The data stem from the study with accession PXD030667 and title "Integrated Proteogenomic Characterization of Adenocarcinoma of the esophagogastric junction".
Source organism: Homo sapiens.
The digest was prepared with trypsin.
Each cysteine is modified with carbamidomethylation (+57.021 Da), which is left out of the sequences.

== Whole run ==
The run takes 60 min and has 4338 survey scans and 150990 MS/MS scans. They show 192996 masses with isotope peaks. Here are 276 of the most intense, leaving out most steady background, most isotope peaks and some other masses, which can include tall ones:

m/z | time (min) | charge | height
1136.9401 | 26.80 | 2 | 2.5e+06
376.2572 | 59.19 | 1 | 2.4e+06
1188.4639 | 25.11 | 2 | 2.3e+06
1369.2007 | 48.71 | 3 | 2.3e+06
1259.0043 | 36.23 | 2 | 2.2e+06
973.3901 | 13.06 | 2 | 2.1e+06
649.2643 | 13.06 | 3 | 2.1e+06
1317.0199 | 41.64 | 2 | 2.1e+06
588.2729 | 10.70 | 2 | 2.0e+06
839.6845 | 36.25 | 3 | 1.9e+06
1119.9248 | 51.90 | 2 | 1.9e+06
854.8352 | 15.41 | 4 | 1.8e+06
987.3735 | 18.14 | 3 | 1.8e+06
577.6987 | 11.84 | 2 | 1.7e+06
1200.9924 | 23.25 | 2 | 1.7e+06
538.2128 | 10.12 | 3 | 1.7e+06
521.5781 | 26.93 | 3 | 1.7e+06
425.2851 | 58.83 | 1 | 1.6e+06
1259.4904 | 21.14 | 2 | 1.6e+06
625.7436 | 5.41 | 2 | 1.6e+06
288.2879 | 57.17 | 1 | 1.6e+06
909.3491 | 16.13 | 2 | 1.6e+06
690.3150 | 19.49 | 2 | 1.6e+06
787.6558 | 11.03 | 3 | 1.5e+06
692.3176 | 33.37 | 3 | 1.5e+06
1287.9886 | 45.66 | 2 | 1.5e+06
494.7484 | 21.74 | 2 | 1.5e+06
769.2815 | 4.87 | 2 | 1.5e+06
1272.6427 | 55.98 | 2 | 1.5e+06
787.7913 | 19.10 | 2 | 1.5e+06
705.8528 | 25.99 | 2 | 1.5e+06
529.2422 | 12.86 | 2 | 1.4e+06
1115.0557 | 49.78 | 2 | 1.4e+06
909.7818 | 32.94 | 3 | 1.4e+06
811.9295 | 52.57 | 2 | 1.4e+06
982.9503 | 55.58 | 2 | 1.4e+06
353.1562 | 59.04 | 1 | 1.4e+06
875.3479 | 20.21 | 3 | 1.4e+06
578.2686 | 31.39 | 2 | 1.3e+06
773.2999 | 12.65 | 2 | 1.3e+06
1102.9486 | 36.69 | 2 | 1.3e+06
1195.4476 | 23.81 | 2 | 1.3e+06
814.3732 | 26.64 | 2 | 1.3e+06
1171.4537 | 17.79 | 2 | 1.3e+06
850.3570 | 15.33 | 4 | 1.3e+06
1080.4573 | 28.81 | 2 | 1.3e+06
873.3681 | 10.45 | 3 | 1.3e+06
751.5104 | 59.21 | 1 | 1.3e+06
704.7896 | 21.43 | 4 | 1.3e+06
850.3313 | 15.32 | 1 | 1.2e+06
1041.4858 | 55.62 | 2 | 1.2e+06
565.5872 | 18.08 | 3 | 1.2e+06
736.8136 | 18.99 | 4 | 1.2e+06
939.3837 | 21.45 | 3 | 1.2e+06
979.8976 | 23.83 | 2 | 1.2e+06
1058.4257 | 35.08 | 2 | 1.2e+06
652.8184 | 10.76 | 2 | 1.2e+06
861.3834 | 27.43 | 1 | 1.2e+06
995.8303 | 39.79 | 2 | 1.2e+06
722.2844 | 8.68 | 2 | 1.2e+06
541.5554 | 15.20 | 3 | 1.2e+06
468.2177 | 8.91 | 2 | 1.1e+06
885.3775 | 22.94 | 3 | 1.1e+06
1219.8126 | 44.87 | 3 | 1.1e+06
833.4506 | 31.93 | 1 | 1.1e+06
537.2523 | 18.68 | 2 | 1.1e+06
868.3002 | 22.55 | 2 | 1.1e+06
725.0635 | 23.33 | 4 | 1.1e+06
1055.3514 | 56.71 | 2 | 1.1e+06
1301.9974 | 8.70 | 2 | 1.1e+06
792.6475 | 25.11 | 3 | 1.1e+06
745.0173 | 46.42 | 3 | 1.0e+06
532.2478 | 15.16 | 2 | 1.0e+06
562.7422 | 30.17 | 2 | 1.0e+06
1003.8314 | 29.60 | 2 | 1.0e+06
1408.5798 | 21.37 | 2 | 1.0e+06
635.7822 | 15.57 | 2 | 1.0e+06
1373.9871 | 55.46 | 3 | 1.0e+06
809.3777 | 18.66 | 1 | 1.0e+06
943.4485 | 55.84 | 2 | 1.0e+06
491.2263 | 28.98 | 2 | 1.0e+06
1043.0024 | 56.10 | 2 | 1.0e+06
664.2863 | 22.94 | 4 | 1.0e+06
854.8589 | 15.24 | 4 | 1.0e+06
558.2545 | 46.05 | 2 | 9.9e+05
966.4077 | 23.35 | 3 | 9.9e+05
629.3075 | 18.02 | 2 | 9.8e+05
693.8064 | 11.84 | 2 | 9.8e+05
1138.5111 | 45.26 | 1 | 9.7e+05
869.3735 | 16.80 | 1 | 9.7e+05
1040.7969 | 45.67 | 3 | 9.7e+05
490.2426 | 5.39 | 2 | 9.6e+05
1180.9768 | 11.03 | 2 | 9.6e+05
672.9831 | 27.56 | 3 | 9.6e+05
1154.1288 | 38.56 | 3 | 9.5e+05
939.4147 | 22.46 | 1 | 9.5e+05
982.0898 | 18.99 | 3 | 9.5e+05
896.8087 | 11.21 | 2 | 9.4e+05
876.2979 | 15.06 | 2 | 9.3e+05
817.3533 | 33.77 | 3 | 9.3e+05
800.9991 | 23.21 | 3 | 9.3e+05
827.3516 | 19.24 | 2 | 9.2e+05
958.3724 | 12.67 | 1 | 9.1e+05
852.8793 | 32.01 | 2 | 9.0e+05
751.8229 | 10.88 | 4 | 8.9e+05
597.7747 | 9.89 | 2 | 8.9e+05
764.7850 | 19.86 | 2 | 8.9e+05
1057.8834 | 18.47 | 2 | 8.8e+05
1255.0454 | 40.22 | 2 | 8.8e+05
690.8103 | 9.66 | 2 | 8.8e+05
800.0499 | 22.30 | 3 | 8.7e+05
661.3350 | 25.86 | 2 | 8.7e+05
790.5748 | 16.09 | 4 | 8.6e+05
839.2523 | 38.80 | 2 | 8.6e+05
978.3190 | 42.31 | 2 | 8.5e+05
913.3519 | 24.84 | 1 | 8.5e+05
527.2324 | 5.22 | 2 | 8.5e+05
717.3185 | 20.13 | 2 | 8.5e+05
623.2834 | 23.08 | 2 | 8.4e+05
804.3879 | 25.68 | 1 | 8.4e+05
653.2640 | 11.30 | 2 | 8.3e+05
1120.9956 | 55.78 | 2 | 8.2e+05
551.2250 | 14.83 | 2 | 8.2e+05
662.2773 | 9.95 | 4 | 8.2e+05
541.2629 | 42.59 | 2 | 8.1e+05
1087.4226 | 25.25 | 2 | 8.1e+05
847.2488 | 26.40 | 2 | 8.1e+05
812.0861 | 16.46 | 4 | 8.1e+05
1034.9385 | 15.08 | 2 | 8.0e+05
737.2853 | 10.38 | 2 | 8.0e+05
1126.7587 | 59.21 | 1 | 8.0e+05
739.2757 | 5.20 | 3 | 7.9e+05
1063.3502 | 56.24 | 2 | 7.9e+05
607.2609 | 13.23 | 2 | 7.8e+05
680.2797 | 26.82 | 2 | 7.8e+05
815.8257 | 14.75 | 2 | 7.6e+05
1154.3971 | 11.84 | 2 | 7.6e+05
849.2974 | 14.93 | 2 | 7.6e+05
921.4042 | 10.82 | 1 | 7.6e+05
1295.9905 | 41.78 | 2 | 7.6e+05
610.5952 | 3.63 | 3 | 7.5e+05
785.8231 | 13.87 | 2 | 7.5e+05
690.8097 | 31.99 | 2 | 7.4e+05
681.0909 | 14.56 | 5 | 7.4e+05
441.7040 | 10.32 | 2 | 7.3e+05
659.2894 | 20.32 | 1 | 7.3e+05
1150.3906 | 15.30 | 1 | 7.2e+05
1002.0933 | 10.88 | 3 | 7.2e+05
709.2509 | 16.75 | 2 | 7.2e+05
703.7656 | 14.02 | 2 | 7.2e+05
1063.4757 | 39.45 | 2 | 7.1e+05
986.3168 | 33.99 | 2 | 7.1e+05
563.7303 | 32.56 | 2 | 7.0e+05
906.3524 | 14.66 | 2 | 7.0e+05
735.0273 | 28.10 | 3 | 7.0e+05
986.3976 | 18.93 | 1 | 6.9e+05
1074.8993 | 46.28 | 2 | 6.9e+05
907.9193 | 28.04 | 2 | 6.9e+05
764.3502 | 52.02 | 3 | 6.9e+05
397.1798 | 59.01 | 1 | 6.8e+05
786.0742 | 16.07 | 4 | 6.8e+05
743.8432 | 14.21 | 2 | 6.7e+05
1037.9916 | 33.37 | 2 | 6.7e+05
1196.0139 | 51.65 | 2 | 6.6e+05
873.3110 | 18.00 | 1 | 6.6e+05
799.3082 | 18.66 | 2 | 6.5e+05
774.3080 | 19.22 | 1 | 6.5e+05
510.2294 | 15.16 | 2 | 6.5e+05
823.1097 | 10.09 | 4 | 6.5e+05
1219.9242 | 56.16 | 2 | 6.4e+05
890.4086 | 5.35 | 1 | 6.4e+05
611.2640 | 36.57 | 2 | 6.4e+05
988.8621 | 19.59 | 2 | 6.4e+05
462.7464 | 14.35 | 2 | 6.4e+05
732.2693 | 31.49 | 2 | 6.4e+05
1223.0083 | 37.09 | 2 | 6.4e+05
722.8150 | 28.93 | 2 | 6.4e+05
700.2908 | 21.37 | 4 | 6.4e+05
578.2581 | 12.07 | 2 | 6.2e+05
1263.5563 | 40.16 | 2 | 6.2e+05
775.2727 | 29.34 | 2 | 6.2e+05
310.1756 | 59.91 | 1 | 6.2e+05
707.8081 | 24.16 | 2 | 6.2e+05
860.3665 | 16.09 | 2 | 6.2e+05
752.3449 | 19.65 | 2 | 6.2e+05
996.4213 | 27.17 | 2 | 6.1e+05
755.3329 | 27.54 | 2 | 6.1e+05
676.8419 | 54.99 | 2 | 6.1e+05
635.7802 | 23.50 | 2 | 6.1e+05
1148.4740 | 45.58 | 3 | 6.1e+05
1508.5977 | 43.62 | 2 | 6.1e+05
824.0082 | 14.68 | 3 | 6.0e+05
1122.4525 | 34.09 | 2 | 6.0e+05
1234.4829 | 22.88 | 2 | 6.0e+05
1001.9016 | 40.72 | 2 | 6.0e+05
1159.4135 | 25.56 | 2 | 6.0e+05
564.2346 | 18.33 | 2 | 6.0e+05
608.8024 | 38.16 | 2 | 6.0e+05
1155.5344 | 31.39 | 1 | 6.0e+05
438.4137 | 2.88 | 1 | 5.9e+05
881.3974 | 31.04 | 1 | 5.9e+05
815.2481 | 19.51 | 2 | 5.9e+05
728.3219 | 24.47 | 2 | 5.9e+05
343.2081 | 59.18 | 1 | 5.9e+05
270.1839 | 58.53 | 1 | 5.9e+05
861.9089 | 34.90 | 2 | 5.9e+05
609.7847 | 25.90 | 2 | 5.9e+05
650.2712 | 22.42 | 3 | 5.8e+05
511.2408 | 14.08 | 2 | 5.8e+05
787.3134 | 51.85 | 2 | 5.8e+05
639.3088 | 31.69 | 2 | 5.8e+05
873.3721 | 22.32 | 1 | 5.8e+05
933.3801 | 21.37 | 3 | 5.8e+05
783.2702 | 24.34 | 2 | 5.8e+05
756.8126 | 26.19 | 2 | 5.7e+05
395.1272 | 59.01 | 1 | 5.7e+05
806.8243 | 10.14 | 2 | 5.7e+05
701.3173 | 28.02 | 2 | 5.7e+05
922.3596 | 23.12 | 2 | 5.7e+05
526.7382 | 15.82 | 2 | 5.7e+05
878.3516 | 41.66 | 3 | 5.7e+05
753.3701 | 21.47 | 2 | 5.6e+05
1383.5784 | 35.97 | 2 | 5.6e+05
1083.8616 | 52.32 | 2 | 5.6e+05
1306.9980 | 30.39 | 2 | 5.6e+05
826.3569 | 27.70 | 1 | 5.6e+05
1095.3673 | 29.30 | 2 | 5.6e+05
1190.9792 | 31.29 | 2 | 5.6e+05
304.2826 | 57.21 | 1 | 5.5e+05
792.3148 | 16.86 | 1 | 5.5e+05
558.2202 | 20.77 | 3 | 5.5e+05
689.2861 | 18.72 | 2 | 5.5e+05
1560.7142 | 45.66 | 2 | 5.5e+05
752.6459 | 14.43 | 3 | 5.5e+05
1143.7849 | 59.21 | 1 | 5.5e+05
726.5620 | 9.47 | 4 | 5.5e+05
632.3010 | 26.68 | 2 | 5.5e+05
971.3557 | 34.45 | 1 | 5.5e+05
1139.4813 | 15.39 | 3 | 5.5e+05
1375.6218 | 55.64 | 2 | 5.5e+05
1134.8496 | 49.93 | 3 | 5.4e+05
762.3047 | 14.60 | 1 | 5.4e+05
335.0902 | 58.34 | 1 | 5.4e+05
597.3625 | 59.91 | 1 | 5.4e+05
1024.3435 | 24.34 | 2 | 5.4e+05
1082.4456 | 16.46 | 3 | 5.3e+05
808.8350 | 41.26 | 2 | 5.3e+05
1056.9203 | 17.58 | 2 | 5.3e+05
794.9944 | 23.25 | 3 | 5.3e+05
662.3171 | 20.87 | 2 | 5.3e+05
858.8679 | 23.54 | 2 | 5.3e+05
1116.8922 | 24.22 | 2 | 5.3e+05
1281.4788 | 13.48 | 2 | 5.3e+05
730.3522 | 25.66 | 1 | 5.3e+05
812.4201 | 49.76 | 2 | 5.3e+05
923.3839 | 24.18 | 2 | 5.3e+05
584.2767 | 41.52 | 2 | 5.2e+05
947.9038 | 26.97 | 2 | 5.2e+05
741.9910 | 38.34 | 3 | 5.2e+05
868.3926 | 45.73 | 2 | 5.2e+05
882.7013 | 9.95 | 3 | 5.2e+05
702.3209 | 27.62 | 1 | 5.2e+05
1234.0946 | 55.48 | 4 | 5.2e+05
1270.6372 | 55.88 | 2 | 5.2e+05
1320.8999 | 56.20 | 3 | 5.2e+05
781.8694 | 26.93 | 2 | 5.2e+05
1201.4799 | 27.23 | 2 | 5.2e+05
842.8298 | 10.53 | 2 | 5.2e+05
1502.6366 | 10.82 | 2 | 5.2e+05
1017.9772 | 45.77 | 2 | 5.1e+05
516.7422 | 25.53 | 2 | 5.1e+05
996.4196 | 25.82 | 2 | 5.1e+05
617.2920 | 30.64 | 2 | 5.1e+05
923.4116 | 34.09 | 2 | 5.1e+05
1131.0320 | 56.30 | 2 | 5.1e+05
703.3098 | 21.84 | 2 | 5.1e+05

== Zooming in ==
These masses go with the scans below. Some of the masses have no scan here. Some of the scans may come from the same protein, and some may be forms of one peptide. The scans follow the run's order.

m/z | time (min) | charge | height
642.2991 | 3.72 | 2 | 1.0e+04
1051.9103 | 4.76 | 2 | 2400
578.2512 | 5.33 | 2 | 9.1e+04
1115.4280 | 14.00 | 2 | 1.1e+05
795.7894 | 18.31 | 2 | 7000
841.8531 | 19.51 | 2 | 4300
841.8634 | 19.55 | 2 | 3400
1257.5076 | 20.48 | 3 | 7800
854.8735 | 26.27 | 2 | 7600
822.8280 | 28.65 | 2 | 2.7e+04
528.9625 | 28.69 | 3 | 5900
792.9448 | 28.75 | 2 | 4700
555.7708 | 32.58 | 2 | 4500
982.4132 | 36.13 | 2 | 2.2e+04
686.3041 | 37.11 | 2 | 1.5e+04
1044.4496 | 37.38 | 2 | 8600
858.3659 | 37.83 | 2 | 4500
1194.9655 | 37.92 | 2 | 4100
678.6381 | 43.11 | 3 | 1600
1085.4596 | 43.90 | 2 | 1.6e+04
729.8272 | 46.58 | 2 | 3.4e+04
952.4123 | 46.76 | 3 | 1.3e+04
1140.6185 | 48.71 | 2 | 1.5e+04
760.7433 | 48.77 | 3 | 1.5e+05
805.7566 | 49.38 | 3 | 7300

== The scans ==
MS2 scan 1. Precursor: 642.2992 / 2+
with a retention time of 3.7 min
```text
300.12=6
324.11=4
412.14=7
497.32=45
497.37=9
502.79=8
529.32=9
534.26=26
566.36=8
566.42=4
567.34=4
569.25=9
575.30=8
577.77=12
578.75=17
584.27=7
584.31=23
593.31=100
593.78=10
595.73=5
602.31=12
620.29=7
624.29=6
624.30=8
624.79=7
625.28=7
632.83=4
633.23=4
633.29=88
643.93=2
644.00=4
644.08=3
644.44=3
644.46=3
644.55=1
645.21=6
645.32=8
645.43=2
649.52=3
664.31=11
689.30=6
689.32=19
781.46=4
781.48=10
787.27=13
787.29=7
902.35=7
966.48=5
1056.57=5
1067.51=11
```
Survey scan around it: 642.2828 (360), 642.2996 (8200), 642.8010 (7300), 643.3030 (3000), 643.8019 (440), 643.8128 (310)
Rank 1: ESTSSKS(+79.97)PPRK
Confidence: confident, 99%
Runners-up: none
Annotation:
prec-H3PO4(2+)	593.31
prec-H2O(2+)	633.29
y4	497.32
y9(2+)	534.26
b7-H3PO4	689.32
y10(2+)	577.77
y5	664.31
y9	1067.51
b10(2+)	569.25
b6	620.29
b7	787.29
b3-H2O	300.12
y8	966.48
y10-H3PO4	1056.57
y7-H3PO4	781.46

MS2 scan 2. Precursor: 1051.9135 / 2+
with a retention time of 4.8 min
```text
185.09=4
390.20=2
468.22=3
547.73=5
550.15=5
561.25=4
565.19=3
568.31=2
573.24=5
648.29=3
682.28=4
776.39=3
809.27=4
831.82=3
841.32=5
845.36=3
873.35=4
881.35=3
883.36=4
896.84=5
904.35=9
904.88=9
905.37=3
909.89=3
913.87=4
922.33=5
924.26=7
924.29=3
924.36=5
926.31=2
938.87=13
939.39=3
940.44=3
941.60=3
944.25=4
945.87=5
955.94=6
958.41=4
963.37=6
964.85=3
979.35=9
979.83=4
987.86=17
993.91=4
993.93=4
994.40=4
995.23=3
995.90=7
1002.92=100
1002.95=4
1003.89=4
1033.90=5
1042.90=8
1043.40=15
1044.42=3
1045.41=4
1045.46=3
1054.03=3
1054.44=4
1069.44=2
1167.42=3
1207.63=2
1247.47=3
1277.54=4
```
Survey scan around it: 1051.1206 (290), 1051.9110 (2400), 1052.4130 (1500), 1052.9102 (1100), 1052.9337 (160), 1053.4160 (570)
Rank 1: RQS(+79.97)TEGSLEMETAFNS(+79.97)R
Confidence: unlikely, 35%
Runners-up: RQSTEGS(+79.97)LEMETAFNS(+79.97)R, unlikely, 25%; RQST(+79.97)EGSLEMETAFNS(+79.97)R, unlikely, 15%; RQS(+79.97)TEGSLEMET(+79.97)AFNSR, unlikely, 5%
Same sequence; the site is what is uncertain.
Annotation (first sequence):
prec-H3PO4(2+)	1002.92
prec-NH3(2+)	1043.40
y7	904.35
prec-H2O(2+)	1042.90
b7-NH3	809.27
b16(2+)	964.85
b15(2+)	881.35
b8	939.39

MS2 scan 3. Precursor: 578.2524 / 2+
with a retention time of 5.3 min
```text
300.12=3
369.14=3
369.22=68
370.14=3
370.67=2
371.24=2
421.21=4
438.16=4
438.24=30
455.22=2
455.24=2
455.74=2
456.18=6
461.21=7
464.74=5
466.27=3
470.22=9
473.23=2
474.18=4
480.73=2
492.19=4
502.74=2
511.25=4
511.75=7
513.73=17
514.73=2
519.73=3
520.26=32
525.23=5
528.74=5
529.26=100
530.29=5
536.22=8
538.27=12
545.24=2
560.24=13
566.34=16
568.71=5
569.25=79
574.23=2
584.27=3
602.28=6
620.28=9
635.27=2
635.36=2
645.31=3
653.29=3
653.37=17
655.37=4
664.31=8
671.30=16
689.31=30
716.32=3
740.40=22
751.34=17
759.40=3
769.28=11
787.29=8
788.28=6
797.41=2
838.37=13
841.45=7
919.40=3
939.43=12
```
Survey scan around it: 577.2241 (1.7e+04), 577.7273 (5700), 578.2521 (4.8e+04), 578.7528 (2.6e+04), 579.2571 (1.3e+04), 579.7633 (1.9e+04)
Relative to scan 1, the neutral mass is about 128.09 Da lighter. Shared peaks include that scan's b6 and b7. Moved by the same mass, divided by the ion's charge: that scan's y4 to 369.22 (y3 here), y5 to 536.22 (y4 here), y8 to 838.37 (y7 here), y9 to 939.43 (y8 here), y9(2+) to 470.22 (y8(2+) here).
Rank 1: ESTSSKS(+79.97)PPR
Confidence: confident, 99%
Runners-up: none
Annotation:
prec-H3PO4(2+)	529.26
prec-H2O(2+)	569.25
y3	369.22
b7-H3PO4	689.31
y4-H3PO4	438.24
y7-H3PO4	740.40
y6	751.34
y6-H3PO4	653.37
y9(2+)	513.73
y5-H3PO4	566.34
y7	838.37
y8	939.43
b7-H2O	769.28
y8(2+)	470.22
b6	620.28
y5	664.31
y4	536.22
b7	787.29
y8-H3PO4	841.45
y8-H2O(2+)	461.21
b6-H2O	602.28
y9-H3PO4(2+)	464.74
b5-H2O	474.18
b5	492.19
b3-H2O	300.12

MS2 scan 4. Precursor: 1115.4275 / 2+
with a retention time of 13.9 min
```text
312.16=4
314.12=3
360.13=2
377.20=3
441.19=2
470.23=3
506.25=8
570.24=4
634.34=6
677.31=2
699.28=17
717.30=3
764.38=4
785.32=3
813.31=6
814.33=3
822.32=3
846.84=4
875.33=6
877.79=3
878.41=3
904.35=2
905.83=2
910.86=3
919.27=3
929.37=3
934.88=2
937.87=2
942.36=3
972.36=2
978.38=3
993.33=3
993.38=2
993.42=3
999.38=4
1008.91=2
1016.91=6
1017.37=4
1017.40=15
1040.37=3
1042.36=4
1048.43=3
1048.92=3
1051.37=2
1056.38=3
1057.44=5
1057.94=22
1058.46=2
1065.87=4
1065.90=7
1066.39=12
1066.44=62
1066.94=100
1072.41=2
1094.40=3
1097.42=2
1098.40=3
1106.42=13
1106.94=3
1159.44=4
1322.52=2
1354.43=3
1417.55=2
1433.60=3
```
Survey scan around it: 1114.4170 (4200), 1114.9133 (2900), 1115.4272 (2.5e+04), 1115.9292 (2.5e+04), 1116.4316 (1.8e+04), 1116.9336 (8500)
Rank 1: VPDEEENEES(+79.97)DNEKETEK
Confidence: confident, 99%
Runners-up: none
Annotation:
prec-H3PO4(2+)+i	1066.94
prec-H3PO4(2+)	1066.44
b6	699.28
prec-H2O(2+)	1106.42
y4	506.25
y17(2+)	1065.90
y17-H3PO4(2+)	1016.91
y5	634.34
b7	813.31
y16(2+)	1017.37
b3	312.16
b5	570.24
b17(2+)	1042.36
y9	1159.44
b8	942.36
y15-H3PO4(2+)	910.86
y3	377.20
y13-NH3(2+)	822.32
y12-H3PO4(2+)	717.30
y12-H3PO4	1433.60
y11	1417.55
b17-H3PO4(2+)	993.38

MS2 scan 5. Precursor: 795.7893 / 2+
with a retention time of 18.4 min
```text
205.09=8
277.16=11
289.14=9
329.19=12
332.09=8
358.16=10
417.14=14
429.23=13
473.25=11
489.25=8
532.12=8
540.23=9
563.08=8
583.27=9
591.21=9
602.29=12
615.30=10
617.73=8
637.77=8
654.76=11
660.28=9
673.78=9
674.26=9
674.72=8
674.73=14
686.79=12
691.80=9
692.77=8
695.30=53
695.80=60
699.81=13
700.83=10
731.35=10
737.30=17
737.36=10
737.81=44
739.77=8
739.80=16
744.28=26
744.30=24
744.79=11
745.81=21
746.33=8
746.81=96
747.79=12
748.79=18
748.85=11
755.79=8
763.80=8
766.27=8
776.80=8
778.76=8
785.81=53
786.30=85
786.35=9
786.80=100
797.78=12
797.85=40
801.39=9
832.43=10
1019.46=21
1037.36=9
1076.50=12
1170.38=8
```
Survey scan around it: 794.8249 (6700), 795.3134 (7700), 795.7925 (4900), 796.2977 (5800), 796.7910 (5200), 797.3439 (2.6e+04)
Rank 1: M(+15.99)AS(+79.97)EGSMAQEGSPGR
Confidence: confident, 98%
Runners-up: none
Annotation:
prec-H2O(2+)	786.80
prec-H3PO4(2+)	746.81
y10	1019.46
b4-H3PO4	417.14
y3	329.19
y11	1076.50
y6	602.29
y5	473.25
y8	801.39
prec-CH4SO(2+)	763.80
y13-H3PO4(2+)	637.77

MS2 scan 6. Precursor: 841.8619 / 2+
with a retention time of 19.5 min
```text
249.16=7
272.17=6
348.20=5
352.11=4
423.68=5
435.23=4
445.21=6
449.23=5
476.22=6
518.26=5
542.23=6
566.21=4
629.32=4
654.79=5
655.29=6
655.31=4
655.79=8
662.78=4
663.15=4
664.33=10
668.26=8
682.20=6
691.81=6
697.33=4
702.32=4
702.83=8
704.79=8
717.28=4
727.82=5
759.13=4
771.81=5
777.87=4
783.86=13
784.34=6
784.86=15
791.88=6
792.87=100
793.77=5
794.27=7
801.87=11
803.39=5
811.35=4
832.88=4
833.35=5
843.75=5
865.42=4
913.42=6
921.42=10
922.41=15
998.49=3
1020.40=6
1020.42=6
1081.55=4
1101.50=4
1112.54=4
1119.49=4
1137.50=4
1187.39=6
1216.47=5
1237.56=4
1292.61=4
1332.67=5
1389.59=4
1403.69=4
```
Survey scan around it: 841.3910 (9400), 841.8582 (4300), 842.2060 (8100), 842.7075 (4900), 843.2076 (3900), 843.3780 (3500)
Rank 1: YLATSQPRPDSSGS(+79.97)H
Confidence: unlikely, 20%
Runners-up: YLATSQPRPDS(+79.97)SGSH, unlikely, 20%; YLATSQPRPDSS(+79.97)GSH, unlikely, 15%
Same sequence; the site is what is uncertain.
Annotation (first sequence):
prec-H3PO4(2+)	792.87
y9-H3PO4	921.42
b6	664.33
y12(2+)	668.26
y13-H3PO4(2+)+2i	655.79
a2	249.16
y13-H3PO4(2+)+i	655.29
y13-H3PO4(2+)	654.79
b3	348.20
prec-NH3(2+)	833.35
b5-H2O	518.26
y11-H2O	1216.47
b10-NH3	1112.54
y12-H3PO4	1237.56

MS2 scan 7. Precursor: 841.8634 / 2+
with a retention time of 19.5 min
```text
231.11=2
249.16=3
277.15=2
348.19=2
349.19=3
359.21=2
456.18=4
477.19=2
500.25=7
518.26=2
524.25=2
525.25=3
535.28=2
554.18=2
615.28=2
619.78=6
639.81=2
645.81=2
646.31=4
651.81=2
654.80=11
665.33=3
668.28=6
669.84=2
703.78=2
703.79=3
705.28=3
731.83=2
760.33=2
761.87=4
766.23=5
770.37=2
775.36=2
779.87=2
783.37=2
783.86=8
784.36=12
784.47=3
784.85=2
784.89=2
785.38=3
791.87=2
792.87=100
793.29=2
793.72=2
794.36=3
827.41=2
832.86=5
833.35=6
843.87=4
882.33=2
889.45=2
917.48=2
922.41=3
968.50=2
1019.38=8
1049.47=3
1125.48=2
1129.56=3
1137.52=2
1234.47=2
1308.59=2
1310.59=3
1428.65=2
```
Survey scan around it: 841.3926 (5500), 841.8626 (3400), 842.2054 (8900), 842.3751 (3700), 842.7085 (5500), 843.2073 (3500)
Rank 1: YLATSQPRPDS(+79.97)SGSH
Confidence: possible, 40%
Runners-up: YLATSQPRPDSSGS(+79.97)H, unlikely, 30%; YLATSQPRPDSS(+79.97)GSH, unlikely, 30%
Same sequence; the site is what is uncertain.
Annotation (first sequence):
prec-H3PO4(2+)	792.87
y13-H3PO4(2+)	654.80
y9	1019.38
prec-NH3(2+)	833.35
y7	766.23
prec-H2O(2+)	832.86
b6-H2O	646.31
y5-H3PO4	456.18
y10-H3PO4	1049.47
y10-H3PO4(2+)	525.25
b10	1129.56
a2	249.16
b5-H2O	518.26
y13-H3PO4	1308.59
b2	277.15
b8	917.48
y11	1234.47
y14(2+)	760.33
y13(2+)	703.78
b3	348.19

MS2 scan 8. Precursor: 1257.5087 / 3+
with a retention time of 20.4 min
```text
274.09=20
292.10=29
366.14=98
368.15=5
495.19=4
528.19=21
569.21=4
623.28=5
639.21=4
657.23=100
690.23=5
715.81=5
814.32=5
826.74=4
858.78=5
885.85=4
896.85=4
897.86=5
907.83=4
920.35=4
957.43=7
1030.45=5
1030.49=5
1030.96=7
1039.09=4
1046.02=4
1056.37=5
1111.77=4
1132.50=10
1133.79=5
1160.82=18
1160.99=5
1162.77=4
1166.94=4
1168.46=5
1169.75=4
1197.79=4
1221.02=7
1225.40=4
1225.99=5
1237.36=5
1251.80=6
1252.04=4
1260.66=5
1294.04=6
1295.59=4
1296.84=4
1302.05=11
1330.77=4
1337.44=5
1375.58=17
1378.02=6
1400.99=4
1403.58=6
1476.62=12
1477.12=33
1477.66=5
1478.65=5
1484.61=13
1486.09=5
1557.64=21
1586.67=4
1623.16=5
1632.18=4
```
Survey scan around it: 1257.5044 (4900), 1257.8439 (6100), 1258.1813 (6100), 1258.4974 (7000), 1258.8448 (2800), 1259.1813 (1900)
Rank 1: not identified

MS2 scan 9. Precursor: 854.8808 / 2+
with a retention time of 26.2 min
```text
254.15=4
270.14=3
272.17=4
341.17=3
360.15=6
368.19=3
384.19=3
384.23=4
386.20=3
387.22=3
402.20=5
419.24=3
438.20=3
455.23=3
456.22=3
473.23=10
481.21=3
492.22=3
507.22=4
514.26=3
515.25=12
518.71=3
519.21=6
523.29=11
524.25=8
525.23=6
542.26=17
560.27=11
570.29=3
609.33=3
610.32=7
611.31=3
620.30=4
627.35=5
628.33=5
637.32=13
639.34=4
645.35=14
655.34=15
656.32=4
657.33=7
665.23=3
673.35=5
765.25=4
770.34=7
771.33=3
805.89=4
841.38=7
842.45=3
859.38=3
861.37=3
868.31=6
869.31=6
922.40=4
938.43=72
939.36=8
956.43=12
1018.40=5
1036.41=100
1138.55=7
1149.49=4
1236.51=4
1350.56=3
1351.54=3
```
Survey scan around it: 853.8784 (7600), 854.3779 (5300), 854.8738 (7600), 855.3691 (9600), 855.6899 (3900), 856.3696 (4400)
Rank 1: LSSANSLPAGEQDS(+79.97)PR
Confidence: confident, 99%
Runners-up: none
Annotation:
y9	1036.41
y9-H3PO4	938.43
b6-H2O	542.26
b7-H2O	655.34
a7	645.35
b6	560.27
b5	473.23
y8	939.36
y8-H3PO4	841.38
b12-NH3	1138.55
y7-H3PO4	770.34
int. SSAN	360.15
y7+i	869.31
y7	868.31
b7	673.35
y9-H2O	1018.40
b7-NH3	656.32
y11	1236.51
prec-H3PO4(2+)	805.89
y10	1149.49
y2	272.17
y9(2+)	518.71
y12	1350.56
int. ANSL	386.20
y5-NH3	665.23
y4-H3PO4	456.22
b3-H2O	270.14
b5-H2O	455.23

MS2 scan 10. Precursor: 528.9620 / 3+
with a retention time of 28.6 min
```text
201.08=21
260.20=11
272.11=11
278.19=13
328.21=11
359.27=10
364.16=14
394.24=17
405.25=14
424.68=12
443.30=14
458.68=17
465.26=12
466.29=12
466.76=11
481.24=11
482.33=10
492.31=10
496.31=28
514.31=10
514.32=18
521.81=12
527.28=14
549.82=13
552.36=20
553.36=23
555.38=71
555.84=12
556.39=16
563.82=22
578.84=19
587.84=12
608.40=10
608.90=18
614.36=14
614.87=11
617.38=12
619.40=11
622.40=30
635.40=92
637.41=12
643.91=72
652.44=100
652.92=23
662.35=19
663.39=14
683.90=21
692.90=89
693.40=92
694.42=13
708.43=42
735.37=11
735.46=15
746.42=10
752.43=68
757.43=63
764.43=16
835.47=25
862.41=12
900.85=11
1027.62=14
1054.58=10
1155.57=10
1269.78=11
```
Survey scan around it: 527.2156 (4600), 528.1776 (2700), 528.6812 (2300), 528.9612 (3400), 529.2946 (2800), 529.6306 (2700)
Rank 1: AEAVRPKT(+79.97)PPVVIK
Confidence: confident, 99%
Runners-up: none
Annotation:
y6	652.44
y12(2+)+i	693.40
y6-NH3	635.40
y12(2+)	692.90
y12-H3PO4(2+)	643.91
y5	555.38
b7	752.43
y13(2+)	757.43
y13-H3PO4(2+)	708.43
prec-H3PO4(3+)	496.31
b8-H3PO4	835.47
y12-H2O(2+)	683.90
b2	201.08
y7-H3PO4	735.46
b12-H3PO4(2+)	614.36
b5	527.28
y5(2+)	278.19
y2	260.20
b9-H3PO4(2+)	466.76
y11-H3PO4(2+)	608.40
y3	359.27

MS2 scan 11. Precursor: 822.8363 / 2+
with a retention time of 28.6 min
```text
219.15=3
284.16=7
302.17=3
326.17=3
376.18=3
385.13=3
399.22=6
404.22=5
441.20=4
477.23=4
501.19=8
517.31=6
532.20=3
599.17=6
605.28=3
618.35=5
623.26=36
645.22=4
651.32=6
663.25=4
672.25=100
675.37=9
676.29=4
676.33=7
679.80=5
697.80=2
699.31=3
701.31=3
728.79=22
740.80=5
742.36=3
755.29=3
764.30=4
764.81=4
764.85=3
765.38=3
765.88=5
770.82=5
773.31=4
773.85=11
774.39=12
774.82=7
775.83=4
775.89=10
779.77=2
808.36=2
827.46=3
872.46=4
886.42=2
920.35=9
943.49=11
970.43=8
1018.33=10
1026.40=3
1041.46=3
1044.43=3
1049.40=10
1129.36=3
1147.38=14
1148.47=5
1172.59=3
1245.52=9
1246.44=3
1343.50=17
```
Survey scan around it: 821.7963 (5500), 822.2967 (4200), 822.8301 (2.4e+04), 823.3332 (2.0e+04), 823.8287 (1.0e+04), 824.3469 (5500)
Rank 1: STLPVEDEESSES(+79.97)R
Confidence: possible, 45%
Runners-up: STLPVEDEESS(+79.97)ESR, unlikely, 30%; STLPVEDEES(+79.97)SESR, unlikely, 25%
Same sequence; the site is what is uncertain.
Annotation (first sequence):
y11(2+)	672.25
y11-H3PO4(2+)	623.26
y12(2+)	728.79
y11	1343.50
y9	1147.38
prec-H3PO4(2+)	773.85
y9-H3PO4	1049.40
y8	1018.33
y11-H3PO4	1245.52
y8-H3PO4	920.35
b3-H2O	284.16
b4	399.22
y12-H3PO4(2+)	679.80
y10-H3PO4	1148.47
y5	645.22
y11-H2O(2+)	663.25
int. PVED	441.20
y6-H3PO4	676.29
int. PVE	326.17
y9-H2O	1129.36
y10	1246.44
b3	302.17
b7	742.36

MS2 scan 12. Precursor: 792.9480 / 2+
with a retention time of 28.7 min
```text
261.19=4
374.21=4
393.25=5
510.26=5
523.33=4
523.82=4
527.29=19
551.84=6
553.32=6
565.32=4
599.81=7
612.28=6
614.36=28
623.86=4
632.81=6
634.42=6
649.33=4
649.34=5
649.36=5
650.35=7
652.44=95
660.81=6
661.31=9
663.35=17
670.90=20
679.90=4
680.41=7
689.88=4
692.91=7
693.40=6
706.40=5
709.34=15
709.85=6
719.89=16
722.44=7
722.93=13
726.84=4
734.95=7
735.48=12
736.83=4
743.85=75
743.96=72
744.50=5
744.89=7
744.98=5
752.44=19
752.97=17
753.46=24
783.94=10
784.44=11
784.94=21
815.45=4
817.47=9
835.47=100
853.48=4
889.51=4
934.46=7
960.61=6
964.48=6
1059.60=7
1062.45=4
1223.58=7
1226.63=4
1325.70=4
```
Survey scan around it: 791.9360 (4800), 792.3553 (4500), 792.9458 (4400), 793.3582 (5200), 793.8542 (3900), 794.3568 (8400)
Same neutral mass as scan 10, in a different charge state and at about the same time. Recurring here: that scan's b5, b7, y6 and y12(2+).
Rank 1: AEAVRPKT(+79.97)PPVVIK
Confidence: confident, 99%
Runners-up: none
Annotation:
b8-H3PO4	835.47
y6	652.44
prec-H3PO4(2+)	743.96
b12-H3PO4(2+)	614.36
b13-H3PO4(2+)	670.90
b7	752.44
b5	527.29
b12(2+)	663.35
b13(2+)	719.89
y7-H3PO4	735.48
prec-NH3(2+)	784.44
prec-H2O(2+)	783.94
y12(2+)	692.91
y9-H3PO4	960.61
b5-NH3	510.26
int. PPVV	393.25
y7-H2O	815.45
b12	1325.70
b11	1226.63

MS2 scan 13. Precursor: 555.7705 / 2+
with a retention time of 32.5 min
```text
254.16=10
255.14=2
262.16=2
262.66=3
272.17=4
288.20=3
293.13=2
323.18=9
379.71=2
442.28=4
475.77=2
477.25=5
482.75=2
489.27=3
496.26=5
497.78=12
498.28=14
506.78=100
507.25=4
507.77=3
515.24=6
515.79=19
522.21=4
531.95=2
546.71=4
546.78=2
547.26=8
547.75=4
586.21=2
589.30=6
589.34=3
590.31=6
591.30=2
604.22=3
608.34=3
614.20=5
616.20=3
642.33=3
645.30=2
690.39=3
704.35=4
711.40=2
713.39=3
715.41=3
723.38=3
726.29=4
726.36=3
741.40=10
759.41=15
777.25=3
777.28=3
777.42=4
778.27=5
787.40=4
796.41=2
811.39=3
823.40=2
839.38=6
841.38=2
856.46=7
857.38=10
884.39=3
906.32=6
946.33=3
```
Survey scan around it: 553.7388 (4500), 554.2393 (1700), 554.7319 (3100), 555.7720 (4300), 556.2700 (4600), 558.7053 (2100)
Rank 1: RPS(+79.97)TFGIPR
Confidence: confident, 98%
Runners-up: none
Annotation:
prec-H3PO4(2+)	506.78
y7-H3PO4	759.41
b2	254.16
y7	857.38
b7-H3PO4	741.40
b3-H3PO4	323.18
prec-NH3(2+)	547.26
y8-H3PO4	856.46
b7	839.38
y2	272.17
b4	522.21
b6	726.29
y4	442.28
y6	690.39
y5	589.34
y2-NH3	255.14
prec-H2O(2+)	546.78

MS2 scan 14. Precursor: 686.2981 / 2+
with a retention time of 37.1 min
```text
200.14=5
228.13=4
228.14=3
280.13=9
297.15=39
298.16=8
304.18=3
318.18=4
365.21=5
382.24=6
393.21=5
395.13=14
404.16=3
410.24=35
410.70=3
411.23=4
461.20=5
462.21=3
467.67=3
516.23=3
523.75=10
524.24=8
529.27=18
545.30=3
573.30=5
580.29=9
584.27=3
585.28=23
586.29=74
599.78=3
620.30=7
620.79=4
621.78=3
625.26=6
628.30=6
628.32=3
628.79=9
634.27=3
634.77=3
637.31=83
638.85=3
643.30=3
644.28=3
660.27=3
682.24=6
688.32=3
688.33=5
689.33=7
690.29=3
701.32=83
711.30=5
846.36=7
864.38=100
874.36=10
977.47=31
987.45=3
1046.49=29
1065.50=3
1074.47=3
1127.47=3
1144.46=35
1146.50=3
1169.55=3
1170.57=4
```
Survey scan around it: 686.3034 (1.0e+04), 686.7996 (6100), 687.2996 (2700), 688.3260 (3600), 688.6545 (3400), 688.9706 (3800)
Rank 1: NLS(+79.97)IYDGPEQR
Confidence: confident, 99%
Runners-up: none
Annotation:
y7	864.38
y6	701.32
prec-H3PO4(2+)	637.31
y5	586.29
b3-H3PO4	297.15
y9	1144.46
b4-H3PO4	410.24
y8	977.47
y9-H3PO4	1046.49
y4	529.27
b3	395.13
y9-H3PO4(2+)	523.75
y10-H3PO4(2+)	580.29
y7-H2O	846.36
a2	200.14
b6-H3PO4	688.33
b5-H3PO4	573.30
b2	228.13

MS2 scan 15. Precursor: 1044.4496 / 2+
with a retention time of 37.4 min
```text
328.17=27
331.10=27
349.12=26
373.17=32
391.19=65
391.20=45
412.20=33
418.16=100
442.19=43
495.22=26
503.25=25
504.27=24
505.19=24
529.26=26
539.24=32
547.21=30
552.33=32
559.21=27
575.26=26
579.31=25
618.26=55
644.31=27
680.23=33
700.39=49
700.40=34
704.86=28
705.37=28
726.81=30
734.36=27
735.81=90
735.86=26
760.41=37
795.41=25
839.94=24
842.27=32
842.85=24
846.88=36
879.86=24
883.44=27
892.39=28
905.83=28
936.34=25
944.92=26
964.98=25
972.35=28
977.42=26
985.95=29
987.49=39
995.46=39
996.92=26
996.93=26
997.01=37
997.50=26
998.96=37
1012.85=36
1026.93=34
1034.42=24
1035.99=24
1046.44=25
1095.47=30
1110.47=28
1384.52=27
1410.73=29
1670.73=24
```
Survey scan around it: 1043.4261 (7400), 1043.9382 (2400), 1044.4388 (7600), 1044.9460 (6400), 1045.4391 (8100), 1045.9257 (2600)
Rank 1: ASSGDISPYDNNS(+79.97)PVLSER
Confidence: probable, 90%
Runners-up: none
Annotation:
b5	418.16
y12(2+)	735.81
b7	618.26
y3	391.20
prec-H3PO4(2+)	995.46
y6	700.40
int. SGDI	373.17
y9-H2O(2+)	539.24
y12-H2O(2+)	726.81
y9	1095.47
y8-H3PO4	883.44
y9-H3PO4	997.50
y4	504.27
y14	1670.73

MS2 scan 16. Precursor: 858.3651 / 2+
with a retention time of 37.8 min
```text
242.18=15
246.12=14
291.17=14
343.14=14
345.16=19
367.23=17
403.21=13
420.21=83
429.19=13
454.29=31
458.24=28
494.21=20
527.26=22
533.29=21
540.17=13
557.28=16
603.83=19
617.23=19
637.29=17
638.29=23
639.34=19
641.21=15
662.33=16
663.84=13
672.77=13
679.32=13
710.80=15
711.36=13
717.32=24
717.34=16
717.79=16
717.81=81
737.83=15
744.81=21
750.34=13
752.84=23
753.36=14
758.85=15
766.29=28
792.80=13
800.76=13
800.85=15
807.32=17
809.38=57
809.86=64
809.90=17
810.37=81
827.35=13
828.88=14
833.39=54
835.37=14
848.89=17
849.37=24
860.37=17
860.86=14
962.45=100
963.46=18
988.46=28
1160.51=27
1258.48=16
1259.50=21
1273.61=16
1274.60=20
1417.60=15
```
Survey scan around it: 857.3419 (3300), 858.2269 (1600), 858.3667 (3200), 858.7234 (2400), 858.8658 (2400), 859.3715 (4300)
Rank 1: LACLS(+79.97)EEGNEIESGK
Confidence: confident, 99%
Runners-up: none
Annotation:
y9	962.45
y4	420.21
prec-H3PO4(2+)	809.38
y8	833.39
y13(2+)	766.29
b4	458.24
y11-H3PO4	1160.51
y13-H3PO4(2+)	717.32
prec-H2O(2+)	849.37
y14-H3PO4(2+)	752.84
b5-H3PO4	527.26
y5	533.29
b3	345.16
y12-H3PO4(2+)	637.29
y6	662.33
y11	1258.48
y12-H3PO4	1273.61
y3	291.17

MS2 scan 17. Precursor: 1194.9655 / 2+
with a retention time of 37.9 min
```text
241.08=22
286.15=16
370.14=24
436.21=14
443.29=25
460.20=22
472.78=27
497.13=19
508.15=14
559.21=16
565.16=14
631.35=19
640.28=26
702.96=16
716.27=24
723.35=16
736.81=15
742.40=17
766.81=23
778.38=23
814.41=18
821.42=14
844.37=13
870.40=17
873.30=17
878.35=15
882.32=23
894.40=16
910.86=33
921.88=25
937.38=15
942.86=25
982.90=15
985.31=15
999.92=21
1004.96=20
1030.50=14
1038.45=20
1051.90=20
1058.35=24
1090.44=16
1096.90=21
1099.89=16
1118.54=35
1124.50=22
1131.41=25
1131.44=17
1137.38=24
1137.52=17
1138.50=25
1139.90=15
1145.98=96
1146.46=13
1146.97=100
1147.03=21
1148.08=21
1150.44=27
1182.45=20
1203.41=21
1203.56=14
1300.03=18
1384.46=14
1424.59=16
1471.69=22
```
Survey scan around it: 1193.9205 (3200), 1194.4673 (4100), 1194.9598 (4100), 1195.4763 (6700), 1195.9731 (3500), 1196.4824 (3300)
Rank 1: not identified

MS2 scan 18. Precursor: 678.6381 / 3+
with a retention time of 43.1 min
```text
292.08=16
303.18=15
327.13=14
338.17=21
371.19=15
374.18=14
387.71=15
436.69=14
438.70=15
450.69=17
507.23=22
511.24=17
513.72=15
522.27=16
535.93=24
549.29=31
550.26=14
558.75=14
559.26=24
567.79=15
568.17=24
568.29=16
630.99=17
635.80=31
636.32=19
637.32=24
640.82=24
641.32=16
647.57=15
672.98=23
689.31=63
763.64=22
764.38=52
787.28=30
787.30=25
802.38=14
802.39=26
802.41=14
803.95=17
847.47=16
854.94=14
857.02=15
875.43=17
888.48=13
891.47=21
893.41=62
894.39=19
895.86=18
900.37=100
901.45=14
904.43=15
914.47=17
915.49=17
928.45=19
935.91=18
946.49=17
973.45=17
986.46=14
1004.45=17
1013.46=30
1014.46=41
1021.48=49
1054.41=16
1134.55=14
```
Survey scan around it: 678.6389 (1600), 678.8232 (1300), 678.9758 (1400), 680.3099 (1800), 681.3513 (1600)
Rank 1: NRYS(+79.97)WLLQEQSETATK
Confidence: probable, 90%
Runners-up: none
Annotation:
b6	900.37
b5-H3PO4	689.31
y8	893.41
y7	764.38
y9	1021.48
y5	549.29
b7	1013.46
b6-H3PO4	802.39
b5	787.30
prec-NH3(3+)	672.98
b7(2+)	507.23
y6	636.32
b15-NH3(2+)	935.91
b6(2+)	450.69
y9(2+)	511.24
b7-H3PO4	915.49
y9-NH3	1004.45
b8-H3PO4(2+)	522.27
y10(2+)+i	568.29
y10(2+)	567.79
y8-NH3(2+)	438.70
y10	1134.55
y7-NH3(2+)	374.18

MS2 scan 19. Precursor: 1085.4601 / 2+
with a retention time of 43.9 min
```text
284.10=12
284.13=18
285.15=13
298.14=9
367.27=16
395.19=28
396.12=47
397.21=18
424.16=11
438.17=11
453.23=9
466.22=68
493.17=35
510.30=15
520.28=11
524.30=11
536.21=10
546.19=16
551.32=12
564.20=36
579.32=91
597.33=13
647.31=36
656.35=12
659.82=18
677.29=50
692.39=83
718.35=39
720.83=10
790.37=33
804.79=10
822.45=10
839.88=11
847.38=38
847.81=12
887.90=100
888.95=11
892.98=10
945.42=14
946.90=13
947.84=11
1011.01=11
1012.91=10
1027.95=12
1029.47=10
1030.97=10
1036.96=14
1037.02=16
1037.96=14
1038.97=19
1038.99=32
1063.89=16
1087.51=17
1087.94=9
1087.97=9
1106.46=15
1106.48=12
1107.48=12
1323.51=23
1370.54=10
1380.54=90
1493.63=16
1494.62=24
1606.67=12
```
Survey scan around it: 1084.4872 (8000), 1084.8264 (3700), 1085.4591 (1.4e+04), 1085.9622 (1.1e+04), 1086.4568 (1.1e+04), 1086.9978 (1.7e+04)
Rank 1: S(+79.97)LDPALIGGCGSDEAGAEGSAR
Confidence: confident, 99%
Runners-up: none
Annotation:
y19(2+)	887.90
b6-H3PO4	579.32
y15	1380.54
b7-H3PO4	692.39
b5-H3PO4	466.22
b6	677.29
b3	396.12
y8	718.35
b8	847.38
y7	647.31
b5	564.20
b4	493.17
b7	790.37
b4-H3PO4	395.19
y16+i	1494.62
b13	1323.51
int. LDPA	397.21
y16	1493.63
b5-H2O	546.19
y20(2+)	945.42
y12+i	1107.48
y12	1106.48
a5	536.21
b3-H3PO4	298.14

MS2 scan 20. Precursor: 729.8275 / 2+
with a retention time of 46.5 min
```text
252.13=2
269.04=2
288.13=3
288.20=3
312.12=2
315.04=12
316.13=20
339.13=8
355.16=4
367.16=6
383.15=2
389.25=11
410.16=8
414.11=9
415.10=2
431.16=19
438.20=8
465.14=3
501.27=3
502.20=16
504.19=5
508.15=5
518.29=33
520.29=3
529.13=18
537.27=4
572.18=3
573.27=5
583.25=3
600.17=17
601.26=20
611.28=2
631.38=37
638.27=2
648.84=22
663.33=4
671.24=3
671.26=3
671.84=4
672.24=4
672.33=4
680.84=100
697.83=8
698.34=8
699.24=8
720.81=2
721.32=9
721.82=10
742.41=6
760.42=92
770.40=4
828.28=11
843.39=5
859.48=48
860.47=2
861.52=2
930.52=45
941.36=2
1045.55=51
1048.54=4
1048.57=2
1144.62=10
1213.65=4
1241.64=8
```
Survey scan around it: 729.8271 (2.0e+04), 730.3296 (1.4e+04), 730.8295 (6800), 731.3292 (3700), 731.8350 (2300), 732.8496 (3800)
Rank 1: M(+15.99)S(+79.97)VDAVEIETLR
Confidence: confident, 99%
Runners-up: none
Annotation:
prec-H3PO4(2+)	680.84
y6	760.42
y9	1045.55
y7	859.48
y8	930.52
y5	631.38
y4	518.29
b6-H3PO4	601.26
b3-H3PO4	316.13
b4-H3PO4	431.16
b4	529.13
b5	600.17
b5-H3PO4	502.20
b2	315.04
b7	828.28
y3	389.25
prec-NH3(2+)+i	721.82
y10	1144.62
prec-NH3(2+)	721.32
b3	414.11
prec-CH4SO(2+)+i	698.34
b6	699.24
prec-CH4SO(2+)	697.83
y6-H2O	742.41
b8-H3PO4	843.39
y11-H3PO4	1213.65
b4-CH4SO	465.14
y4-NH3	501.27
y2	288.20
b8	941.36
prec-H2O(2+)	720.81

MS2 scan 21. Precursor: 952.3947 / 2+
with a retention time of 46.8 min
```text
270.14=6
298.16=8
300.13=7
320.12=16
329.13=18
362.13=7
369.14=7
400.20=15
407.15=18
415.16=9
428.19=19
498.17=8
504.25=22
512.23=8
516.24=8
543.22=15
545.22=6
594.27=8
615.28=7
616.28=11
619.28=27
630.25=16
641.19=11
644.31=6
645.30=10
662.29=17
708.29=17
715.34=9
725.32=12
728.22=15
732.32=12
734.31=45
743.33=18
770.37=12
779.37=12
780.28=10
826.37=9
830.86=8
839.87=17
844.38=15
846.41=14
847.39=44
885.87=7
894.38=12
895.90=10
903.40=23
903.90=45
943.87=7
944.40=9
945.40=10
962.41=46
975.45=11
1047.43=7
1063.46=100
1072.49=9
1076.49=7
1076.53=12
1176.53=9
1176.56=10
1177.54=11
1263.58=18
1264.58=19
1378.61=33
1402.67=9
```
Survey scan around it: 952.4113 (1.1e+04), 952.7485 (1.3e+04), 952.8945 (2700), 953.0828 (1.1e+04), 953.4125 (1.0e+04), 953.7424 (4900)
Rank 1: GAMS(+79.97)VDSITDLDDNQSR
Confidence: confident, 99%
Runners-up: none
Annotation:
y9	1063.46
y8	962.41
y6	734.31
prec-H3PO4(2+)+i	903.90
y7	847.39
y12	1378.61
y5	619.28
prec-H3PO4(2+)	903.40
y4	504.25
b5-H3PO4	428.19
y11+i	1264.58
y11	1263.58
b8-H3PO4	743.33
b4-H3PO4	329.13
b7-H3PO4	630.25
b9-H3PO4	844.38
b6-H3PO4	543.22
b7	728.22
b6	641.19
y10	1176.56
y8-NH3	945.40
b11-H3PO4	1072.49
y8-H2O	944.40
prec-NH3(2+)	943.87

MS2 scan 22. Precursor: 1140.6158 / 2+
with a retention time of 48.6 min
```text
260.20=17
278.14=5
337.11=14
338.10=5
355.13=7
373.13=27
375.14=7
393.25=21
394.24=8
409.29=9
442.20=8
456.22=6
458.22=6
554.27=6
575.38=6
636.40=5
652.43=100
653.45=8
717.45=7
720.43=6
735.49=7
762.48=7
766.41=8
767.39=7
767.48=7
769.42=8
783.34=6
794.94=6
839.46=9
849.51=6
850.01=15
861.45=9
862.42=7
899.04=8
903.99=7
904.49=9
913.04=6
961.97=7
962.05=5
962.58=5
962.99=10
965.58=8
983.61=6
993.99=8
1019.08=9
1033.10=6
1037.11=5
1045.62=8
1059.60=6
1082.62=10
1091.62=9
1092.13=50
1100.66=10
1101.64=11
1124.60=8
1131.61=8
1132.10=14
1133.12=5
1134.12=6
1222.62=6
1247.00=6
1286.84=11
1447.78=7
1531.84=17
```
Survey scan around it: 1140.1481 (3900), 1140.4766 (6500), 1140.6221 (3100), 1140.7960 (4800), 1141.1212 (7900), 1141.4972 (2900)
Relative to scan 10, this peptide measures about 695.35 Da heavier. Shared peaks include that scan's y2 and y6. Moved by the same mass: scan 10's b7 to 1447.78 (b13 here).
Rank 1: EQDLPLAEAVRPKT(+79.97)PPVVIK
Confidence: probable, 90%
Runners-up: none
Annotation:
y6	652.43
b3	373.13
int. PPVV	393.25
y2	260.20
prec-NH3(2+)	1132.10
y12-H3PO4	1286.84
prec-H3PO4(2+)	1091.62
prec-H2O(2+)	1131.61
b13	1447.78
b7	767.39
b3-H2O	355.13
b18-H3PO4(2+)	962.05

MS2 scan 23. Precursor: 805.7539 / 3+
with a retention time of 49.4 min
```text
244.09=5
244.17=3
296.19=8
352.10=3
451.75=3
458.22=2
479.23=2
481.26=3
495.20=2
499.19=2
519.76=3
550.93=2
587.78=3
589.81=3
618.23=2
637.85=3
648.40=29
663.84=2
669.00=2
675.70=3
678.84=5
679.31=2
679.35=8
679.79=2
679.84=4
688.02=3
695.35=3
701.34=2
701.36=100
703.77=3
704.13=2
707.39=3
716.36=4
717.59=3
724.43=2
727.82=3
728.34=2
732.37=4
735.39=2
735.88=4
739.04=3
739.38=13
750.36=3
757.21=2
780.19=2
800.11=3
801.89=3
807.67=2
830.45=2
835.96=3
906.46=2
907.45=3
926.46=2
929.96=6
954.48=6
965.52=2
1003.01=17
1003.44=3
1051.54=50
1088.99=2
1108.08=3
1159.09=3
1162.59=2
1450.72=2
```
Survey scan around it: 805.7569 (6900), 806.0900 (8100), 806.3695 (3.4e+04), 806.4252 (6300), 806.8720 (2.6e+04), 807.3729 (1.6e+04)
Rank 1: VTIPPPSSSVAISNHVT(+79.97)PPPIPK
Confidence: possible, 50%
Runners-up: VTIPPPSSSVAIS(+79.97)NHVTPPPIPK, unlikely, 35%
Same sequence; the site is what is uncertain.
Annotation (first sequence):
y20(3+)	701.36
y20(2+)	1051.54
y6	648.40
y19(2+)	1003.01
b3-H2O	296.19
y18(2+)	954.48
b15-NH3(2+)	735.88
y2	244.17
y21(2+)	1108.08
int. PSSSV	458.22
b15-H2O(2+)	735.39
b10	965.52
y10-NH3	1162.59
y13	1450.72

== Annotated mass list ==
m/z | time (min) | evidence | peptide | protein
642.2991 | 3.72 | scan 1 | ESTSSKS(+79.97)PPRK | GTF2I
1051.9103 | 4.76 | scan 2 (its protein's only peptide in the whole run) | RQS(+79.97)TEGSLEMETAFNS(+79.97)R (only a guess) | SYT16, if the peptide is right (rests on one peptide)
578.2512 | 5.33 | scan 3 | ESTSSKS(+79.97)PPR | GTF2I
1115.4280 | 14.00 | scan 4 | VPDEEENEES(+79.97)DNEKETEK | TOP2A
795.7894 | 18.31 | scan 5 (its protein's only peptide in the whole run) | M(+15.99)AS(+79.97)EGSMAQEGSPGR | TMEM139 (rests on one peptide)
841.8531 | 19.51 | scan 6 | YLATSQPRPDSSGS(+79.97)H (only a guess) | TTYH3, if the peptide is right
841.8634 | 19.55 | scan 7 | YLATSQPRPDS(+79.97)SGSH (site uncertain) | TTYH3
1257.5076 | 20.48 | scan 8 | unknown | -
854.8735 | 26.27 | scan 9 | LSSANSLPAGEQDS(+79.97)PR | ARHGAP6
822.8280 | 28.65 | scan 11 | STLPVEDEESSES(+79.97)R (site uncertain) | GTF2I
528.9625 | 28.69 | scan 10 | AEAVRPKT(+79.97)PPVVIK | SYAP1
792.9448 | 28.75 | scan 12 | AEAVRPKT(+79.97)PPVVIK | SYAP1
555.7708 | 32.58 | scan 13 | RPS(+79.97)TFGIPR | GTF2I
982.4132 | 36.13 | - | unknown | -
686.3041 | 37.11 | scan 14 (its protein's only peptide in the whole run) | NLS(+79.97)IYDGPEQR | ETFDH (rests on one peptide)
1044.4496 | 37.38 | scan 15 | ASSGDISPYDNNS(+79.97)PVLSER | ARHGAP6
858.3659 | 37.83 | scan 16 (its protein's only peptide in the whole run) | LACLS(+79.97)EEGNEIESGK | DIS3 (rests on one peptide)
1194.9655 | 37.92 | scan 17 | unknown | -
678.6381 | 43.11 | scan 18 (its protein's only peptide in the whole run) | NRYS(+79.97)WLLQEQSETATK | MX2 (rests on one peptide)
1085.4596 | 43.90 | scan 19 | S(+79.97)LDPALIGGCGSDEAGAEGSAR | ARHGAP6
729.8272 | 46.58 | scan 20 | M(+15.99)S(+79.97)VDAVEIETLR | GTF2I
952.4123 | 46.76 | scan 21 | GAMS(+79.97)VDSITDLDDNQSR | ARHGAP6
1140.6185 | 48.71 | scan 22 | EQDLPLAEAVRPKT(+79.97)PPVVIK | SYAP1
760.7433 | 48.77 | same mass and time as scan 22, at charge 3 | EQDLPLAEAVRPKT(+79.97)PPVVIK | SYAP1
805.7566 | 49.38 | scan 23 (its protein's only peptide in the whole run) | VTIPPPSSSVAISNHVT(+79.97)PPPIPK (site uncertain) | NECAP1 (rests on one peptide)

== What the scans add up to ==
- Scans 1, 3, 11, 13 and 20: 5 peptides of General transcription factor II-I (GTF2I, P78347). These scans cover residues 7-20, 102-113, 782-790 and 817-827 of its 998 residues.
- Scans 9, 15, 19 and 21: 4 peptides of Rho GTPase-activating protein 6 (ARHGAP6, O43182). These scans cover residues 37-58, 360-376, 661-679 and 926-941 of its 974 residues.
- Scans 10, 12 and 22: 2 peptides of Synapse-associated protein 1 (SYAP1, Q96A49). These scans cover residues 235-254 of its 352 residues.